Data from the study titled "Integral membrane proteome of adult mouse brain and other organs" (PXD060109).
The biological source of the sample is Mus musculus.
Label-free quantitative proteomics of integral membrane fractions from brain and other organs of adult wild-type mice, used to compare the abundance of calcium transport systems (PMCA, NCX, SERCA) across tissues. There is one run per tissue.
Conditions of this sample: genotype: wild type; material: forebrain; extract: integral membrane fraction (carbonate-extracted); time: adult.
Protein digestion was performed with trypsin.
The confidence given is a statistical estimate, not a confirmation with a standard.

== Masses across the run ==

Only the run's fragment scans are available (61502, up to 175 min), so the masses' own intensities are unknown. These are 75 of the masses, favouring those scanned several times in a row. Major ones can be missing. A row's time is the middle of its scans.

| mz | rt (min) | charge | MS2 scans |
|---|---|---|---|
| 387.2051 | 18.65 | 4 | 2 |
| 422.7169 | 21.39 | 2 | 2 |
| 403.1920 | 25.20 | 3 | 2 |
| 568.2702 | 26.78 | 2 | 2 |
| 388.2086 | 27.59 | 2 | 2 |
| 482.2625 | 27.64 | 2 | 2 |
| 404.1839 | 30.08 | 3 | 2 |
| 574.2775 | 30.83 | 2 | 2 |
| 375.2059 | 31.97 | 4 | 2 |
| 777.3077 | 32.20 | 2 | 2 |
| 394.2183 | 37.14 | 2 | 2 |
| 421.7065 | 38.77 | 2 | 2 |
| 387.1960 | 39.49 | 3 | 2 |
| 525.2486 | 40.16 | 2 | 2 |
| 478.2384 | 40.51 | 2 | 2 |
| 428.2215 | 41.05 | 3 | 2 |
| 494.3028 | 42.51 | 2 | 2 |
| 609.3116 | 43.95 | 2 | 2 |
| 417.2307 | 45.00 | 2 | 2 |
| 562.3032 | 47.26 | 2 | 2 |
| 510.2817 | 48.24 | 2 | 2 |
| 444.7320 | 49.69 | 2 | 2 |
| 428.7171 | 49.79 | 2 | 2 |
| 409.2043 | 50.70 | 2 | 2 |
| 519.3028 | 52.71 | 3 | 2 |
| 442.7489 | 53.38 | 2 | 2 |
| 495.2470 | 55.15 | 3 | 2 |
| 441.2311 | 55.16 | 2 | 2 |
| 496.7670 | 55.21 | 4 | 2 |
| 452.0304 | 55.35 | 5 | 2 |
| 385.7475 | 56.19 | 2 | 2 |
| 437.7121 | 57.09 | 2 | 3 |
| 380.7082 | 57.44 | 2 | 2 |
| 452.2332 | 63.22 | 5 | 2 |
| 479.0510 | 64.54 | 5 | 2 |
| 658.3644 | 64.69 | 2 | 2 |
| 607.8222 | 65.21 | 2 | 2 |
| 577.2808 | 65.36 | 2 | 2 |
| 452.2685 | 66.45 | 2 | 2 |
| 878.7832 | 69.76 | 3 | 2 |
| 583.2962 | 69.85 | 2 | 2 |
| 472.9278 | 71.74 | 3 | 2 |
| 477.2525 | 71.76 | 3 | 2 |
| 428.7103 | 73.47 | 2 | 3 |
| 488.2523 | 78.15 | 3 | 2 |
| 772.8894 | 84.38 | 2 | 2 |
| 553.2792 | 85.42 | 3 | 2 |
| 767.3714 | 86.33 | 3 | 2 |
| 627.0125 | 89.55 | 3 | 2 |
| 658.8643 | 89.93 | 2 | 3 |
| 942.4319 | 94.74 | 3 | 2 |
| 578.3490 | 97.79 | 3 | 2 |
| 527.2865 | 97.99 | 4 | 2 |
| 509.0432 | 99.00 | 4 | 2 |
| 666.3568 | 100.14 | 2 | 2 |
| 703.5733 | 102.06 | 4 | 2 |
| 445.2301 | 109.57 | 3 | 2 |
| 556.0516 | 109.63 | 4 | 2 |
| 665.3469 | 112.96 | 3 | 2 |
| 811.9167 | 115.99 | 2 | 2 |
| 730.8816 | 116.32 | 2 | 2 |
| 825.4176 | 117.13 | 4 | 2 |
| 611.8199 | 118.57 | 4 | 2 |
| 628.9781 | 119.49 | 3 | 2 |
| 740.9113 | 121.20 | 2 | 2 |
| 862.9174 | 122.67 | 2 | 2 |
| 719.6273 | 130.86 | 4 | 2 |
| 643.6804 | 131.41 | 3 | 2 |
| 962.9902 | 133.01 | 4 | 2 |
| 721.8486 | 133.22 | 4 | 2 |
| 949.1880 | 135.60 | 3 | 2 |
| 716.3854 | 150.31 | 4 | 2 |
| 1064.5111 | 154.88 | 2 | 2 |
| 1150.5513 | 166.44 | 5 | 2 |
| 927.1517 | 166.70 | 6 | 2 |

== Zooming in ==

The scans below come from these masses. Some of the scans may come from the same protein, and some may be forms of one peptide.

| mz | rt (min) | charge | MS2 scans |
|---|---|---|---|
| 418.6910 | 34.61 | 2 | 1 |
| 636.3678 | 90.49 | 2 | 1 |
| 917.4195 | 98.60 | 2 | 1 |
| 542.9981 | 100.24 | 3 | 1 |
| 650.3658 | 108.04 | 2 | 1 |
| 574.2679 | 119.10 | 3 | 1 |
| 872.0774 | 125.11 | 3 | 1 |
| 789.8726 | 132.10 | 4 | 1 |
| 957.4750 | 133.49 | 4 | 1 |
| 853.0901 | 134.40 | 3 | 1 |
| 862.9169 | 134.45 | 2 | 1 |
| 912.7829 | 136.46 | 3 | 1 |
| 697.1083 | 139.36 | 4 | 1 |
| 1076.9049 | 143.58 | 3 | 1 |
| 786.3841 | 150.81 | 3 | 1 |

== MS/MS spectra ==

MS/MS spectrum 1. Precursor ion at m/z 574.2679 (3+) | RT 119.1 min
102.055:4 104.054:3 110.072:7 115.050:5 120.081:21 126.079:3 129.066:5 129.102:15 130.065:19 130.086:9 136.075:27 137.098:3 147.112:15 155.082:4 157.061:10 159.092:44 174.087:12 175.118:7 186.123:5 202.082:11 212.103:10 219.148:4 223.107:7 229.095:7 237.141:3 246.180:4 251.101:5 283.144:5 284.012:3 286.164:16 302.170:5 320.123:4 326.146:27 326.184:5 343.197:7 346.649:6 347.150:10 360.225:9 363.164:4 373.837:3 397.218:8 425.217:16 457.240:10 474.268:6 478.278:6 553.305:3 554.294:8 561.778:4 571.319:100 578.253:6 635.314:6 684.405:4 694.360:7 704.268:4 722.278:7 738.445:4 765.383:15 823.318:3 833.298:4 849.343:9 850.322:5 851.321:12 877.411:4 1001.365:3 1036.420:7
Peak identities: 147.112 -> y1, 246.180 -> y2, 360.225 -> y3, 474.268 -> y4, 571.319 -> y5, 286.164 -> y5++, 684.405 -> y6, 561.778 -> y9++, 635.314 -> y10++, 202.082 -> b2, 851.321 -> b7, 129.102 -> y1-H2O, 130.086 -> y1-NH3, 343.197 -> y3-NH3, 457.240 -> y4-NH3, 554.294 -> y5-NH3, 833.298 -> b7-H2O, 174.087 -> a2, 823.318 -> a7, 212.103 -> int. PN, 223.107 -> int. SY-CO, 229.095 -> int. NN, 251.101 -> int. SY, 326.146 -> int. PNN, 425.217 -> int. PNNV, 120.081 -> immonium F, 136.075 -> immonium Y, 159.092 -> immonium W
Proposed peptide: NSSYFVEWIPNNVK, carrying an aluminium ion in place of three protons (+23.958 Da) at an undetermined site (prob. 90%)

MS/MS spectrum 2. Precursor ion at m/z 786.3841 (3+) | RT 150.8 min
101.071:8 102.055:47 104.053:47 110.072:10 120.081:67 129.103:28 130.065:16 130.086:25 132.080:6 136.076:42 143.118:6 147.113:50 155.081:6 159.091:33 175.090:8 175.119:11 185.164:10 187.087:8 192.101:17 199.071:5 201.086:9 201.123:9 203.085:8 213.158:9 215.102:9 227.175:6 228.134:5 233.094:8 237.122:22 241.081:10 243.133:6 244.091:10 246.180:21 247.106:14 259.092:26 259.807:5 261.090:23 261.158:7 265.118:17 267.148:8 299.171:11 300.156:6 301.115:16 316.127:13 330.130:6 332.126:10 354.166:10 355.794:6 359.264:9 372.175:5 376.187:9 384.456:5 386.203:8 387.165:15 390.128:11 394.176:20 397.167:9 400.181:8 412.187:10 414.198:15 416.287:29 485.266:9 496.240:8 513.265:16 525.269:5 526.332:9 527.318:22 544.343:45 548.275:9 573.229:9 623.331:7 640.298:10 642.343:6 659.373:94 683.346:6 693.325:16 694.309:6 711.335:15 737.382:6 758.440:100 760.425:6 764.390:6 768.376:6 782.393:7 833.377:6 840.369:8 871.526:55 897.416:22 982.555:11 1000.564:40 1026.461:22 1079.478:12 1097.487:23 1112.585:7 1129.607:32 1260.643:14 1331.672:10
Peak identities: 147.113 -> y1, 246.180 -> y2, 359.264 -> y3, 416.287 -> y4, 544.343 -> y5, 659.373 -> y6, 758.440 -> y7, 871.526 -> y8, 1000.564 -> y9, 1129.607 -> y10, 1260.643 -> y11, 1331.672 -> y12, 265.118 -> b2, 412.187 -> b3, 525.269 -> b4, 640.298 -> b5, 711.335 -> b6, 897.416 -> b7, 1026.461 -> b8, 1097.487 -> b9, 129.103 -> y1-H2O, 130.086 -> y1-NH3, 527.318 -> y5-NH3, 642.343 -> y6-NH3, 982.555 -> y9-H2O, 1112.585 -> y10-NH3, 247.106 -> b2-H2O, 394.176 -> b3-H2O, 693.325 -> b6-H2O, 1079.478 -> b9-H2O, 237.122 -> a2, 175.090 -> int. AM-CO, 185.164 -> int. LV-CO, 201.086 -> int. EA, 203.085 -> int. AM, 213.158 -> int. LV, 215.102 -> int. VD, 233.094 -> int. ME-CO, 241.081 -> int. EE-H2O, 243.133 -> int. EL, 244.091 -> int. DQ, 259.092 -> int. EE, 261.090 -> int. ME, 261.158 -> int. FL, 299.171 -> int. QGL, 300.156 -> int. LDA, 301.115 -> int. DQG, 316.127 -> int. WE, 332.126 -> int. EAM, 354.166 -> int. EEL-H2O, 372.175 -> int. EEL, 376.187 -> int. FLD, 387.165 -> int. AWE, 400.181 -> int. VDQG, 414.198 -> int. DQGL, 101.071 -> immonium Q, 102.055 -> immonium E, 104.053 -> immonium M, 120.081 -> immonium F, 136.076 -> immonium Y, 159.091 -> immonium W
Proposed peptide: YTFLDAWEAMEELVDQGLVK (prob. 99%)

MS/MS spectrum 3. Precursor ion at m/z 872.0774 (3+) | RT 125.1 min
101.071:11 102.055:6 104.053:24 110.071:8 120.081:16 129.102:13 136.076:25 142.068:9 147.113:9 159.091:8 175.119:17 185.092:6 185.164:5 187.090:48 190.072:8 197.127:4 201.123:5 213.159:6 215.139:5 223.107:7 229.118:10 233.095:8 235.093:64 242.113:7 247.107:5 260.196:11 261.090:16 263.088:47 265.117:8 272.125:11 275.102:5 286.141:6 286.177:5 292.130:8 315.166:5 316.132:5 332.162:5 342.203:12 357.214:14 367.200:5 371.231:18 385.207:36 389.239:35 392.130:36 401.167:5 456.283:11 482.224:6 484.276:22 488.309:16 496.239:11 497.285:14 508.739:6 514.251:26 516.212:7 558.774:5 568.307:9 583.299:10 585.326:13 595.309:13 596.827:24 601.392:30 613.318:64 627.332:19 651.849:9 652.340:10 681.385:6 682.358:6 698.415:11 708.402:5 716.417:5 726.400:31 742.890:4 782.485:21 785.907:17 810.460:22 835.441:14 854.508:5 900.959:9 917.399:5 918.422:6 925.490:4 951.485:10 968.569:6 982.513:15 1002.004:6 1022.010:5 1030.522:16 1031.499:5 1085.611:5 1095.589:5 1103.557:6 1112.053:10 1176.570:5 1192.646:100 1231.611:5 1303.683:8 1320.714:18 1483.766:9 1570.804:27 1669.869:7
Peak identities: 175.119 -> y1, 583.299 -> y4, 682.358 -> y5, 810.460 -> y6, 925.490 -> y7, 982.513 -> y8, 1095.589 -> y9, 1192.646 -> y10, 596.827 -> y10++, 1320.714 -> y11, 1483.766 -> y12, 1570.804 -> y13, 785.907 -> y13++, 1669.869 -> y14, 835.441 -> y14++, 900.959 -> y15++, 951.485 -> y16++, 1002.004 -> y17++, 1030.522 -> y18++, 1112.053 -> y19++, 1176.570 -> y20++, 263.088 -> b2, 392.130 -> b3, 1303.683 -> y11-NH3, 651.849 -> y11-H2O++, 652.340 -> y11-NH3++, 1022.010 -> y18-NH3++, 235.093 -> a2, 233.095 -> int. TM, 261.090 -> int. ME, 286.141 -> int. LGD, 292.130 -> int. YQ, 332.162 -> int. TMV, 101.071 -> immonium Q, 102.055 -> immonium E, 104.053 -> immonium M, 120.081 -> immonium F, 136.076 -> immonium Y
Proposed peptide: MMEYGTTMVSYQPLGDKVNFFR (prob. 99%)

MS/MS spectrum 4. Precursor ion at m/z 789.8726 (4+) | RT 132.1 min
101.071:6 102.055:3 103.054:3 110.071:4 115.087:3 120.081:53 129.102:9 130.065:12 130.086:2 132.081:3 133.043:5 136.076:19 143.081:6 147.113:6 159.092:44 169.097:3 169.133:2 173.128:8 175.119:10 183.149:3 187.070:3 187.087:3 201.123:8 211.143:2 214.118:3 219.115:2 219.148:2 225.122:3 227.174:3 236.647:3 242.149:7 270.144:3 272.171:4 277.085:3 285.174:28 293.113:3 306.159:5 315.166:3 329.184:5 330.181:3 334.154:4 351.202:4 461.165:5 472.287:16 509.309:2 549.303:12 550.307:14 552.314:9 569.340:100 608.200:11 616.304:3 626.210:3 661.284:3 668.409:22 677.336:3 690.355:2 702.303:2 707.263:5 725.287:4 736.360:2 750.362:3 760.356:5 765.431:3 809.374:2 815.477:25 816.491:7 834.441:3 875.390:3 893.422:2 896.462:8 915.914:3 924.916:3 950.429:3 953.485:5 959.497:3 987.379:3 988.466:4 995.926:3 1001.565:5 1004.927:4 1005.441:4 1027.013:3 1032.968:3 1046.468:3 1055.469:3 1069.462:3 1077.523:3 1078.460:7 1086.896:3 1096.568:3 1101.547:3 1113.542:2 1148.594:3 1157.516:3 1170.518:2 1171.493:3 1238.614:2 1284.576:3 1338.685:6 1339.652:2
Peak identities: 175.119 -> y1, 472.287 -> y4, 236.647 -> y4++, 569.340 -> y5, 285.174 -> y5++, 668.409 -> y6, 815.477 -> y7, 1001.565 -> y8, 1339.652 -> y22++, 187.070 -> b2, 626.210 -> b5, 725.287 -> b6, 987.379 -> b8, 875.390 -> b15++, 924.916 -> b16++, 1004.927 -> b17++, 1078.460 -> b18++, 1171.493 -> b19++, 552.314 -> y5-NH3, 461.165 -> b4-H2O, 608.200 -> b5-H2O, 661.284 -> b6-CH4SO, 707.263 -> b6-H2O, 915.914 -> b16-H2O++, 995.926 -> b17-H2O++, 1069.462 -> b18-H2O++, 102.055 -> a1, 173.128 -> int. SL-CO, 201.123 -> int. SL, 214.118 -> int. NV, 277.085 -> int. EM(ox), 293.113 -> int. YE, 306.159 -> int. FW-CO, 315.166 -> int. TNV, 334.154 -> int. FW, 677.336 -> int. PQHTNV, 101.071 -> immonium Q, 110.071 -> immonium H, 120.081 -> immonium F, 133.043 -> immonium C(cam), 136.076 -> immonium Y, 159.092 -> immonium W
Proposed peptide: EGYEM(ox)VFDGKPQHTNVC(cam)FWFVPPSLR (prob. 99%)

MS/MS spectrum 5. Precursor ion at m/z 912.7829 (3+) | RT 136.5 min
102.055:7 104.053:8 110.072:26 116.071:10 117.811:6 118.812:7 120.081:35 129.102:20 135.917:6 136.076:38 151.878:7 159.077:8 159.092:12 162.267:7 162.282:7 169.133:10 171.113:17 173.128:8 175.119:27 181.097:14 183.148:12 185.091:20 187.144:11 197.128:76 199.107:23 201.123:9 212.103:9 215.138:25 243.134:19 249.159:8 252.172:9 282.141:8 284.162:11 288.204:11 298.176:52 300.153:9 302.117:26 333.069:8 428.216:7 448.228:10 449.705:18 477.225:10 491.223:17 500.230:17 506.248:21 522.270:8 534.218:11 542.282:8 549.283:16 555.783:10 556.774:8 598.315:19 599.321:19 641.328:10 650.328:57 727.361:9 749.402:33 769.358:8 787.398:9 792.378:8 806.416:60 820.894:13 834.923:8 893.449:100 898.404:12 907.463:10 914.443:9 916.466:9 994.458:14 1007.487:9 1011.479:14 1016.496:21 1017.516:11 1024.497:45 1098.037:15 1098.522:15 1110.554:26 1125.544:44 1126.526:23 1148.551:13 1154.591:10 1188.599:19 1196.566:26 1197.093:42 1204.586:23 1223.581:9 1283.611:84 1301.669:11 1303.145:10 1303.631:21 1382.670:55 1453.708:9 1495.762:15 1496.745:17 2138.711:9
Peak identities: 175.119 -> y1, 288.204 -> y2, 448.228 -> y3, 549.283 -> y4, 650.328 -> y5, 749.402 -> y6, 806.416 -> y7, 893.449 -> y8, 1024.497 -> y9, 1125.544 -> y10, 1196.566 -> y11, 1283.611 -> y12, 1382.670 -> y13, 1495.762 -> y14, 1016.496 -> y19++, 1098.037 -> y20++, 1148.551 -> y21++, 1197.093 -> y22++, 215.138 -> b2, 542.282 -> b5, 1453.708 -> b13, 727.361 -> b13++, 994.458 -> b19++, 1007.487 -> y19-H2O++, 1303.145 -> y24-H2O++, 1303.631 -> y24-NH3++, 197.128 -> b2-H2O, 1223.581 -> b11-H2O, 187.144 -> a2, 159.077 -> int. SA, 171.113 -> int. PT-CO, 173.128 -> int. VT-CO, 181.097 -> int. PT-H2O, 199.107 -> int. PT, 201.123 -> int. VT, 534.218 -> int. PTYGD, 104.053 -> immonium M, 110.072 -> immonium H, 136.076 -> immonium Y
Proposed peptide: LTT(fo)PTYGDLNHLVSATMSGVTTC(cam)LR (prob. 35%); alternatively (fo)-LTTPTYGDLNHLVSATMSGVTTC(cam)LR (prob. 20%); alternatively LTTPT(fo)YGDLNHLVSATMSGVTTC(cam)LR (prob. 10%); alternatively LT(fo)TPTYGDLNHLVSATMSGVTTC(cam)LR (prob. 5%)
The site of the modification is ambiguous.

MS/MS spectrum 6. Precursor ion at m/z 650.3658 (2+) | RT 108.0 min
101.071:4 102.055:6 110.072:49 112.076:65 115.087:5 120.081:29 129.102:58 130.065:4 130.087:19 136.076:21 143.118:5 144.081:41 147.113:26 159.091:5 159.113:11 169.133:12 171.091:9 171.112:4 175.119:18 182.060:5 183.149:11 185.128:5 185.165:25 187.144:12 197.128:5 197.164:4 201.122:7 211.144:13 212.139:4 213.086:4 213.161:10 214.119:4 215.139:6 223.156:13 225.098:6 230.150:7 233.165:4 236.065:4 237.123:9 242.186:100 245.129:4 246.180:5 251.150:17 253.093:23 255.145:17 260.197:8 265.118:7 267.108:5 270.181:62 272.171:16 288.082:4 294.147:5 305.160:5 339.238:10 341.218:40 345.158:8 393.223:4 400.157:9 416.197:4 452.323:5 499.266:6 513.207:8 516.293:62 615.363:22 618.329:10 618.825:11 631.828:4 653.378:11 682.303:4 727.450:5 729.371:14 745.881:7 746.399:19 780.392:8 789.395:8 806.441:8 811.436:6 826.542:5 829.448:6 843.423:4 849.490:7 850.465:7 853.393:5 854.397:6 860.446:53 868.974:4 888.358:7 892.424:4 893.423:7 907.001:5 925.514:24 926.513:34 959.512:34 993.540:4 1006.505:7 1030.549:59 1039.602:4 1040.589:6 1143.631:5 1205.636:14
Peak identities: 175.119 -> y1, 272.171 -> y2, 516.293 -> y4, 615.363 -> y5, 746.399 -> y6, 860.446 -> y7, 959.512 -> y8, 1030.549 -> y9, 1143.631 -> y10, 270.181 -> b2, 341.218 -> b3, 255.145 -> y2-NH3, 499.266 -> y4-NH3, 729.371 -> y6-NH3, 843.423 -> y7-NH3, 129.102 -> a1, 242.186 -> a2, 143.118 -> int. AV-CO, 169.133 -> int. VP-CO, 171.112 -> int. AV, 185.128 -> int. LA, 197.128 -> int. VP, 214.119 -> int. VN, 245.129 -> int. PF, 345.158 -> int. VNM, 416.197 -> int. AVNM, 120.081 -> immonium F
Proposed peptide: K(fo)LAVNMVPFPR (prob. 90%)

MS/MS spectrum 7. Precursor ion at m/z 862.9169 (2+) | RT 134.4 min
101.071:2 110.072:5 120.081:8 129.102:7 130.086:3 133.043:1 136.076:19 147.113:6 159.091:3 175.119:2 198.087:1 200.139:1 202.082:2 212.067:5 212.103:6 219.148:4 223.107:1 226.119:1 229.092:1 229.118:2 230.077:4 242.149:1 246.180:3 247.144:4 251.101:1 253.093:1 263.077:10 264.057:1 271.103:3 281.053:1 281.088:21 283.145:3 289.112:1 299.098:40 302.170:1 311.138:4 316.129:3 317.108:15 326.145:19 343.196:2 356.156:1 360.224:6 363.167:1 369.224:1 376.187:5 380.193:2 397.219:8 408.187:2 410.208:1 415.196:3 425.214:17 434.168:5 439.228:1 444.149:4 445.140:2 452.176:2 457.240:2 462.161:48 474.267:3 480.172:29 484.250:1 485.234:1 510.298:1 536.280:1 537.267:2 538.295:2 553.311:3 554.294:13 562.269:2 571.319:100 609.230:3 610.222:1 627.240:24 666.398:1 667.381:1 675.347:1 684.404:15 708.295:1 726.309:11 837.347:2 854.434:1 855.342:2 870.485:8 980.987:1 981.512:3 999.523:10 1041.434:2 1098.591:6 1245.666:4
Compared with scan 1, this peptide measures about 4.04 Da heavier. Shared peaks include scan 1's y1, y2, y3, y4, y5 and y6. Moved by the same mass: that scan's b7 to 855.342.
Peak identities: 147.113 -> y1, 246.180 -> y2, 360.224 -> y3, 474.267 -> y4, 571.319 -> y5, 684.404 -> y6, 870.485 -> y7, 999.523 -> y8, 1098.591 -> y9, 1245.666 -> y10, 230.077 -> b2, 317.108 -> b3, 480.172 -> b4, 627.240 -> b5, 726.309 -> b6, 855.342 -> b7, 1041.434 -> b8, 129.102 -> y1-H2O, 130.086 -> y1-NH3, 343.196 -> y3-NH3, 457.240 -> y4-NH3, 554.294 -> y5-NH3, 667.381 -> y6-NH3, 981.512 -> y8-H2O, 212.067 -> b2-H2O, 299.098 -> b3-H2O, 462.161 -> b4-H2O, 609.230 -> b5-H2O, 708.295 -> b6-H2O, 837.347 -> b7-H2O, 202.082 -> a2, 289.112 -> a3, 452.176 -> a4, 212.103 -> int. PN, 219.148 -> int. FV-CO, 223.107 -> int. SY-CO, 229.092 -> int. NN, 229.118 -> int. VE, 247.144 -> int. FV, 251.101 -> int. SY, 283.145 -> int. YF-CO, 311.138 -> int. YF, 316.129 -> int. EW, 326.145 -> int. PNN, 376.187 -> int. FVE, 410.208 -> int. YFV, 415.196 -> int. VEW, 425.214 -> int. PNNV, 439.228 -> int. IPNN, 562.269 -> int. FVEW, 120.081 -> immonium F, 136.076 -> immonium Y, 159.091 -> immonium W
Proposed peptide: (fo)-NSSYFVEWIPNNVK (prob. 90%)

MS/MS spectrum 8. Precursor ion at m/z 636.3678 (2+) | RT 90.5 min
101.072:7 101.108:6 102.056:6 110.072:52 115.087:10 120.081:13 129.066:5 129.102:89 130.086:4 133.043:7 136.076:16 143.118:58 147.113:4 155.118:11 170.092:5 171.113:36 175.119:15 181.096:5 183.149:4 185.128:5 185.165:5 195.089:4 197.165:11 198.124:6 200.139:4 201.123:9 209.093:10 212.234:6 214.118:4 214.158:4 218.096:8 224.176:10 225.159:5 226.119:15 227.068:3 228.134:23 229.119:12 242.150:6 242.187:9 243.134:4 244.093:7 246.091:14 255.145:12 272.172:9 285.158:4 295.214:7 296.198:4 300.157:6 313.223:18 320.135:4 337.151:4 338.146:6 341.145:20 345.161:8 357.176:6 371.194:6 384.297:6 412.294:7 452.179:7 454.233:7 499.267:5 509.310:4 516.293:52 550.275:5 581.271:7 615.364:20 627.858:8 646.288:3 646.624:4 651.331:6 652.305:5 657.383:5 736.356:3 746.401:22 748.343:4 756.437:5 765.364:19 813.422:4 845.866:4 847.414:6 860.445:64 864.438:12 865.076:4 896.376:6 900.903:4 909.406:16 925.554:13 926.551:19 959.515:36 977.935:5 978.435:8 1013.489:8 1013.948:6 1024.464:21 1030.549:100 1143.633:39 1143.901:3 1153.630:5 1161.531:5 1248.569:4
Compared with scan 6, the neutral mass is about 28.00 Da lighter. Recurring here: scan 6's y2, y4, y5, y6, y7, y8, y9 and y10. Moved by the same mass: scan 6's b2 to 242.187, b3 to 313.223.
Peak identities: 175.119 -> y1, 272.172 -> y2, 516.293 -> y4, 615.364 -> y5, 746.401 -> y6, 860.445 -> y7, 959.515 -> y8, 1030.549 -> y9, 1143.633 -> y10, 242.187 -> b2, 313.223 -> b3, 412.294 -> b4, 657.383 -> b6, 756.437 -> b7, 255.145 -> y2-NH3, 499.267 -> y4-NH3, 224.176 -> b2-H2O, 225.159 -> b2-NH3, 295.214 -> b3-H2O, 296.198 -> b3-NH3, 509.310 -> b5-NH3, 101.108 -> a1, 384.297 -> a4, 627.858 -> parent-NH3++, 285.158 -> int. AVN, 345.161 -> int. VNM, 120.081 -> immonium F
Proposed peptide: KLAVNMVPFPR (prob. 99%)

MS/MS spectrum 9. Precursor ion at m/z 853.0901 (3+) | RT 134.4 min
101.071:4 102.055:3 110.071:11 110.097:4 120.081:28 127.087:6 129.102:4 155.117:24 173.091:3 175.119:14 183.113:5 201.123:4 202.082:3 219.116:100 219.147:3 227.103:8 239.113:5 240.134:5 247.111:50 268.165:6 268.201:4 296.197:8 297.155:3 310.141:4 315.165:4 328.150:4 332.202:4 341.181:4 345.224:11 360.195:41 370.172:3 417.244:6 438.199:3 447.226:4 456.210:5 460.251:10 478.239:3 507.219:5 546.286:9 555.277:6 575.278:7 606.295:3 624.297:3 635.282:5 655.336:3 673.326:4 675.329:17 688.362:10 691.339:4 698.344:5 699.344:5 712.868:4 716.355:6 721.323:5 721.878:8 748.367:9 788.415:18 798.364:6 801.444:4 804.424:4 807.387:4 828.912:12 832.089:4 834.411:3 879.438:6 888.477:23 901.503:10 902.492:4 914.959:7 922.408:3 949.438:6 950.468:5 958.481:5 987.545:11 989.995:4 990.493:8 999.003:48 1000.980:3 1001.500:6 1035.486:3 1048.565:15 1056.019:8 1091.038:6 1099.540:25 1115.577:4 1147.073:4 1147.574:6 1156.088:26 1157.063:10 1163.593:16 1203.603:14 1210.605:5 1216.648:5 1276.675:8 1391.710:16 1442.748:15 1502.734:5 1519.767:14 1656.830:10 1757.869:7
Peak identities: 175.119 -> y1, 417.244 -> y3, 546.286 -> y4, 675.329 -> y5, 788.415 -> y6, 901.503 -> y7, 1048.565 -> y8, 1163.593 -> y9, 1276.675 -> y10, 1391.710 -> y11, 1519.767 -> y12, 1656.830 -> y13, 828.912 -> y13++, 1757.869 -> y14, 879.438 -> y14++, 914.959 -> y15++, 950.468 -> y16++, 999.003 -> y17++, 1056.019 -> y18++, 1099.540 -> y19++, 1156.088 -> y20++, 247.111 -> b2, 360.195 -> b3, 447.226 -> b4, 1502.734 -> y12-NH3, 989.995 -> y17-H2O++, 990.493 -> y17-NH3++, 1091.038 -> y19-NH3++, 1147.073 -> y20-H2O++, 1147.574 -> y20-NH3++, 183.113 -> b2-CH4SO, 296.197 -> b3-CH4SO, 575.278 -> b11-NH3++, 219.116 -> a2, 332.202 -> a3, 173.091 -> int. AT, 201.123 -> int. IS, 202.082 -> int. SN, 239.113 -> int. TH, 240.134 -> int. PAA, 297.155 -> int. ISN-H2O, 315.165 -> int. ISN, 341.181 -> int. PAAT, 370.172 -> int. SNPA, 478.239 -> int. PAATH, 606.295 -> int. PAATHQ, 101.071 -> immonium Q, 102.055 -> immonium E, 110.071 -> immonium H, 120.081 -> immonium F
Proposed peptide: M(ox)VISNPAATHQDIDFLIEEIER (prob. 99%)

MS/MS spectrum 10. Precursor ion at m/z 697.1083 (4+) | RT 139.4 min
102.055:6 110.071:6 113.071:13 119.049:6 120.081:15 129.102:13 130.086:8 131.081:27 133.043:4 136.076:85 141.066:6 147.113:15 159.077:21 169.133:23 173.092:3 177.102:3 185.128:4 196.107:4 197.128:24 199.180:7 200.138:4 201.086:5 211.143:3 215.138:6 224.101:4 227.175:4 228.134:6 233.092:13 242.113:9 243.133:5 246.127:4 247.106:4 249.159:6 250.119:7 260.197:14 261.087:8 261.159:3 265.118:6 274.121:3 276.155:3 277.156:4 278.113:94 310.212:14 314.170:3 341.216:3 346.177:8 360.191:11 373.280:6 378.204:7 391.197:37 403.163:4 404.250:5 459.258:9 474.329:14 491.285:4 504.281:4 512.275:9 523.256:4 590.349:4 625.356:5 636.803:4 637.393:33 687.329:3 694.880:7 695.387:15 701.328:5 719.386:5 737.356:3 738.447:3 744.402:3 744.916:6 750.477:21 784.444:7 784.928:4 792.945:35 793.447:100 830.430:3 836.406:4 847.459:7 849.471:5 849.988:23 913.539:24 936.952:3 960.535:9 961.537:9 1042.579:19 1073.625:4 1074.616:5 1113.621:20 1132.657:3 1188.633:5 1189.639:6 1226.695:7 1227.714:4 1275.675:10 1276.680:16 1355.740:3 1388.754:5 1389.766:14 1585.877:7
Peak identities: 147.113 -> y1, 260.197 -> y2, 373.280 -> y3, 474.329 -> y4, 637.393 -> y5, 750.477 -> y6, 913.539 -> y7, 1042.579 -> y8, 1113.621 -> y9, 1226.695 -> y10, 1355.740 -> y11, 159.077 -> b2, 936.952 -> b17++, 129.102 -> y1-H2O, 130.086 -> y1-NH3, 141.066 -> b2-H2O, 242.113 -> b3-H2O, 131.081 -> a2, 314.170 -> int. ELA, 360.191 -> int. LYT-H2O, 378.204 -> int. LYT, 403.163 -> int. C(cam)LE, 491.285 -> int. LYTI, 102.055 -> immonium E, 110.071 -> immonium H, 120.081 -> immonium F, 133.043 -> immonium C(cam), 136.076 -> immonium Y
Proposed peptide: GTTGFEAHIDKC(cam)LELAEYLYTIIK (prob. 99%)

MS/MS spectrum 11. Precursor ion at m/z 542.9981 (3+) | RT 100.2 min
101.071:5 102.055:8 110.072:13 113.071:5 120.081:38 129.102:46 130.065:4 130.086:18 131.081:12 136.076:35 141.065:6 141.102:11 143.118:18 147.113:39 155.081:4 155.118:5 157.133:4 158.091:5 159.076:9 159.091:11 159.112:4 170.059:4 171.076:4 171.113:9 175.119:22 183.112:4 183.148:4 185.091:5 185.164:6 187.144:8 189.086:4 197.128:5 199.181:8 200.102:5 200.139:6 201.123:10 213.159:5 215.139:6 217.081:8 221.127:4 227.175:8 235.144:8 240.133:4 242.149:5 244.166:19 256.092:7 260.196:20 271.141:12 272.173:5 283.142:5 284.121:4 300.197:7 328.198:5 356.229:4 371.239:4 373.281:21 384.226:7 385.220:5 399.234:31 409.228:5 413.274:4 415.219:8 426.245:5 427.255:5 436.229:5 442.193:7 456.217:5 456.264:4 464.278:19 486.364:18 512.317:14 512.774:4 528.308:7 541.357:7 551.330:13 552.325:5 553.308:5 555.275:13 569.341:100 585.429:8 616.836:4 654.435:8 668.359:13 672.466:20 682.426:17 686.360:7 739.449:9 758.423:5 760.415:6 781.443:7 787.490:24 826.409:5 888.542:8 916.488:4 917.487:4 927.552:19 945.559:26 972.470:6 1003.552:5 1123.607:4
Peak identities: 147.113 -> y1, 260.196 -> y2, 373.281 -> y3, 187.144 -> y3++, 486.364 -> y4, 585.429 -> y5, 672.466 -> y6, 787.490 -> y7, 888.542 -> y8, 945.559 -> y9, 328.198 -> b4, 399.234 -> b5, 512.317 -> b6, 569.341 -> b7, 682.426 -> b8, 739.449 -> b9, 129.102 -> y1-H2O, 130.086 -> y1-NH3, 927.552 -> y9-H2O, 464.278 -> y9-H2O++, 240.133 -> b3-NH3, 120.081 -> b3-H2O++, 551.330 -> b7-H2O, 512.774 -> b12-H2O++, 1123.607 -> b13-H2O, 371.239 -> a5, 131.081 -> int. GT-CO, 141.065 -> int. GT-H2O, 143.118 -> int. LG-CO, 159.076 -> int. GT, 171.113 -> int. LG, 185.164 -> int. VI-CO, 189.086 -> int. TD-CO, 199.181 -> int. IL-CO, 200.102 -> int. GAA, 213.159 -> int. VI, 217.081 -> int. TD, 227.175 -> int. IL, 242.149 -> int. ALG, 271.141 -> int. GAAA, 413.274 -> int. SVIL, 415.219 -> int. DSVI
Proposed peptide: KGAAALGIGTDSVILIK (prob. 99%)

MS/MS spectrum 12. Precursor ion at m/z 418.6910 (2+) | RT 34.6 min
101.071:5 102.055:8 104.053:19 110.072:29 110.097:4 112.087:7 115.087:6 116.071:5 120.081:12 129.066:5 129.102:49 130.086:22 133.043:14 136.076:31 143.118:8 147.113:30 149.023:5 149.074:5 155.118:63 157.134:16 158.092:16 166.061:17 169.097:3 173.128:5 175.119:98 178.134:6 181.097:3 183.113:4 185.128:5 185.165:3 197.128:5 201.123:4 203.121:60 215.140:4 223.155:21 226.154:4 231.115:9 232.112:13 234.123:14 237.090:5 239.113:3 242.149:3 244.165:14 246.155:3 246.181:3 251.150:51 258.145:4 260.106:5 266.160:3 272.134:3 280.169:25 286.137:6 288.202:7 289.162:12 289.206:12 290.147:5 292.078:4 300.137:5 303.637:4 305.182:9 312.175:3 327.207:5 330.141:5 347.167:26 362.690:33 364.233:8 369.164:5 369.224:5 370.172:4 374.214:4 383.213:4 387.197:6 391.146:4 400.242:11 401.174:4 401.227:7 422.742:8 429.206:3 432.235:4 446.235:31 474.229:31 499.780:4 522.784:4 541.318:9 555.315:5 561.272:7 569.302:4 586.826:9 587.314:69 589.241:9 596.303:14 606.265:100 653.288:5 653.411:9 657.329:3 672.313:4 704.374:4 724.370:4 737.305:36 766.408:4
Peak identities: 175.119 -> y1, 290.147 -> y2, 347.167 -> y3, 446.235 -> y4, 606.265 -> y5, 303.637 -> y5++, 737.305 -> y6, 231.115 -> b2, 391.146 -> b3, 158.092 -> y1-NH3, 272.134 -> y2-H2O, 330.141 -> y3-NH3, 429.206 -> y4-NH3, 589.241 -> y5-NH3, 203.121 -> a2, 104.053 -> immonium M, 112.087 -> immonium R-NH3, 133.043 -> immonium C(cam)
Proposed peptide: VMC(cam)VGDR (prob. 99%)
Likely also present: LHISPDR [z=2] - 251.150 -> b2, 364.233 -> b3, 387.197 -> y3, 474.229 -> y4, 587.314 -> y5, 724.370 -> y6

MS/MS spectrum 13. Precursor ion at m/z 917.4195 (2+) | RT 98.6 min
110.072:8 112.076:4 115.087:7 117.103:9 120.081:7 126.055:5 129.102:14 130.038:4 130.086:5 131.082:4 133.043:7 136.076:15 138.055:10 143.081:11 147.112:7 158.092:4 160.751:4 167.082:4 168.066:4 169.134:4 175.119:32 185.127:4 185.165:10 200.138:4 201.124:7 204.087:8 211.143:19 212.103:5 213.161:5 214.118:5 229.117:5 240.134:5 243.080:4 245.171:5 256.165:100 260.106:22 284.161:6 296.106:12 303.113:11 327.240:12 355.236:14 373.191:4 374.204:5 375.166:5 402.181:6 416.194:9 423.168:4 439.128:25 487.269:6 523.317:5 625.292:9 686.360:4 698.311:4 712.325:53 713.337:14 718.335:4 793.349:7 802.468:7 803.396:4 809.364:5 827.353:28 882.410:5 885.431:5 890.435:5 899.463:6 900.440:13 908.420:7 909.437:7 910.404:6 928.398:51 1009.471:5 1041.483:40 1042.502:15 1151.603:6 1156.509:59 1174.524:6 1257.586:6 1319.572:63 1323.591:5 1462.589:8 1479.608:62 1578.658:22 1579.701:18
Peak identities: 175.119 -> y1, 625.292 -> y5, 712.325 -> y6, 827.353 -> y7, 928.398 -> y8, 1041.483 -> y9, 1156.509 -> y10, 1319.572 -> y11, 1479.608 -> y12, 1578.658 -> y13, 143.081 -> b2, 256.165 -> b3, 355.236 -> b4, 793.349 -> b7, 158.092 -> y1-NH3, 1462.589 -> y12-NH3, 115.087 -> a2, 327.240 -> a4, 908.420 -> parent-H2O++, 185.127 -> int. AI, 185.165 -> int. IV-CO, 201.124 -> int. DL-CO, 213.161 -> int. IV, 229.117 -> int. DL, 260.106 -> int. VC(cam), 373.191 -> int. IVC(cam), 423.168 -> int. VC(cam)Y, 439.128 -> int. C(cam)YD, 120.081 -> immonium F, 133.043 -> immonium C(cam), 136.076 -> immonium Y
Proposed peptide: AAIVC(cam)YDLTDSSSFER (prob. 99%)

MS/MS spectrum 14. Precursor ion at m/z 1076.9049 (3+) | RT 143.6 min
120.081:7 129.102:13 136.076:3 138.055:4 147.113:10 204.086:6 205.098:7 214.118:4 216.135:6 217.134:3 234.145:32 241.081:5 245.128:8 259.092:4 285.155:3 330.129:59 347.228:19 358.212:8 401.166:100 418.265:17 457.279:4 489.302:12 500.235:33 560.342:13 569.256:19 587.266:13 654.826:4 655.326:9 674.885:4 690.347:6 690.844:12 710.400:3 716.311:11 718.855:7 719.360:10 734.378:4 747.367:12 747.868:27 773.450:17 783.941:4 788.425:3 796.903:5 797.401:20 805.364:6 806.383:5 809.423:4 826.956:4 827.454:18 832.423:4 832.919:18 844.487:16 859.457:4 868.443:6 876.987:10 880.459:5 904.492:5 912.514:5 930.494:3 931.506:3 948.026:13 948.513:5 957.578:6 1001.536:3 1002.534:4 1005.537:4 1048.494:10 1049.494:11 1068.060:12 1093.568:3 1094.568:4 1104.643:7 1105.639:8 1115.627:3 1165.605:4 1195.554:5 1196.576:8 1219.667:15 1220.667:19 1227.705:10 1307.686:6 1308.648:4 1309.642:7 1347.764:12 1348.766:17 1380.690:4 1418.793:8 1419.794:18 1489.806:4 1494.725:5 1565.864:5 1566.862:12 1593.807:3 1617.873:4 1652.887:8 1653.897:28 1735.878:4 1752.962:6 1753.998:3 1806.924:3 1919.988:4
Peak identities: 147.113 -> y1, 734.378 -> y6, 904.492 -> y8, 1227.705 -> y11, 1489.806 -> y13, 1617.873 -> y15, 809.423 -> y15++, 205.098 -> b2, 129.102 -> y1-H2O, 931.506 -> y17-H2O++, 1001.536 -> b10-H2O, 1593.807 -> b16-H2O, 120.081 -> immonium F, 136.076 -> immonium Y, 1002.534 -> b10-H2O 13C
Proposed peptide: GFVPFLVSATAGTTVYGAFDPLLAVADIC(cam)KK (prob. 60%)

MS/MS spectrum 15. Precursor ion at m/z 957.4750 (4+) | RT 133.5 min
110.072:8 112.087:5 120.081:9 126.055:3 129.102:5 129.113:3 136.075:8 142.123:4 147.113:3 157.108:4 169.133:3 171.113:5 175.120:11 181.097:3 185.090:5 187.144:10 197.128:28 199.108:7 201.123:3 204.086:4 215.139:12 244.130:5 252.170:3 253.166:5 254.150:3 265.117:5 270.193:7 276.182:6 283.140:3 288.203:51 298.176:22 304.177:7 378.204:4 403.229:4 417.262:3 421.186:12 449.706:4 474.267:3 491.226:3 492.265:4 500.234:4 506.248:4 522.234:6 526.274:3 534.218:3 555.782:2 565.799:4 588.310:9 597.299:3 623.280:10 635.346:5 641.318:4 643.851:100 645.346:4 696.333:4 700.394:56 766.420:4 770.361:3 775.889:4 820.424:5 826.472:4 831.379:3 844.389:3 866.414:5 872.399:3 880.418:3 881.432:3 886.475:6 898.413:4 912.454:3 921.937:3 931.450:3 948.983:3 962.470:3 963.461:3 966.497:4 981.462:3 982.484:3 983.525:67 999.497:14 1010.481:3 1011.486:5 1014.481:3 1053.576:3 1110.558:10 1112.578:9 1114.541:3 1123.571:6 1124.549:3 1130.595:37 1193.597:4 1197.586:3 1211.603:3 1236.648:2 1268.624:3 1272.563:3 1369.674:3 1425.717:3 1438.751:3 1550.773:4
Peak identities: 175.120 -> y1, 288.203 -> y2, 403.229 -> y3, 474.267 -> y4, 588.310 -> y5, 886.475 -> y8, 983.525 -> y9, 492.265 -> y9++, 1130.595 -> y10, 565.799 -> y10++, 643.851 -> y11++, 700.394 -> y12++, 1550.773 -> y13, 775.889 -> y13++, 215.139 -> b2, 157.108 -> y1-H2O, 270.193 -> y2-H2O, 966.497 -> y9-NH3, 1112.578 -> y10-H2O, 197.128 -> b2-H2O, 298.176 -> b3-H2O, 187.144 -> a2, 171.113 -> int. TP-CO, 181.097 -> int. TP-H2O, 199.108 -> int. TP, 201.123 -> int. VT, 244.130 -> int. SGV, 265.117 -> int. TY, 276.182 -> int. RF-CO, 283.140 -> int. PGQ, 304.177 -> int. RF, 417.262 -> int. LRF, 421.186 -> int. C(triox)LR, 522.234 -> int. TC(triox)LR, 534.218 -> int. PTYGD, 110.072 -> immonium H, 112.087 -> immonium R-NH3, 120.081 -> immonium F, 129.113 -> immonium R, 136.075 -> immonium Y
Proposed peptide: LTTPTYGDLNHLVSATM(ox)SGVTTC(triox)LRFPGQLNADLR (prob. 20%); alternatively LTTP(ox)TYGDLNHLVSATMSGVTTC(triox)LRFPGQLNADLR (prob. 10%); alternatively LTTPTYGDLNH(ox)LVSATMSGVTTC(triox)LRFPGQLNADLR (prob. 5%)
The site of the modification is ambiguous.

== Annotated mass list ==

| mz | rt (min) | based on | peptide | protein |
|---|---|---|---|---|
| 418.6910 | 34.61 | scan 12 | VMC(cam)VGDR | Rab24 |
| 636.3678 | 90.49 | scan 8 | KLAVNMVPFPR | Tubb4b (or a close relative) |
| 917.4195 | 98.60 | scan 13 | AAIVC(cam)YDLTDSSSFER | Rab24 |
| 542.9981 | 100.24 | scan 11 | KGAAALGIGTDSVILIK | Gad2 |
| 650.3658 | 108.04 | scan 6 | K(fo)LAVNMVPFPR | Tubb4b (or a close relative) |
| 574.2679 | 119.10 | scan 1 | NSSYFVEWIPNNVK with an aluminium ion in place of three protons (+23.958 Da); the site is not settled | Tubb4b (or a close relative) |
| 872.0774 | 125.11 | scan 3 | MMEYGTTMVSYQPLGDKVNFFR | Gad2 |
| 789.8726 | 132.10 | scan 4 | EGYEM(ox)VFDGKPQHTNVC(cam)FWFVPPSLR | Gad2 |
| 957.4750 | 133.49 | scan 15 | LTTPTYGDLNHLVSATM(ox)SGVTTC(triox)LRFPGQLNADLR (only a guess) | Tubb4b (or a close relative), if the peptide is right |
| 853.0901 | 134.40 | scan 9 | M(ox)VISNPAATHQDIDFLIEEIER | Gad2 |
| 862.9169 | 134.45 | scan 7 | (fo)-NSSYFVEWIPNNVK | Tubb4b (or a close relative) |
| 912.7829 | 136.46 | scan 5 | LTT(fo)PTYGDLNHLVSATMSGVTTC(cam)LR (only a guess) | Tubb4b (or a close relative), if the peptide is right |
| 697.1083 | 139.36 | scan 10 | GTTGFEAHIDKC(cam)LELAEYLYTIIK | Gad2 |
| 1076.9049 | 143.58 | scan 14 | GFVPFLVSATAGTTVYGAFDPLLAVADIC(cam)KK (uncertain) | Gad2, if the peptide is right |
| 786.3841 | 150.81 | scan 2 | YTFLDAWEAMEELVDQGLVK | Akr1b10 |

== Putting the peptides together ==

- Scans 1, 6, 7 and 8: 2 peptides of Tubulin beta-4B chain (Tubb4b, P68372). These scans cover residues 252-262 and 337-350 of its 445 residues. Each could also come from a close relative. Scans 5 and 15 may belong here too.
- Scans 3, 4, 9, 10 and 11: 5 peptides of Glutamate decarboxylase 2 (Gad2, P48320). These scans cover residues 287-303, 463-486, 489-514 and 537-580 of its 585 residues. Scan 14 may belong here too.
- Scans 12 and 13: 2 peptides of Ras-related protein Rab-24 (Rab24, P35290). These scans cover residues 49-55 and 83-98 of its 203 residues.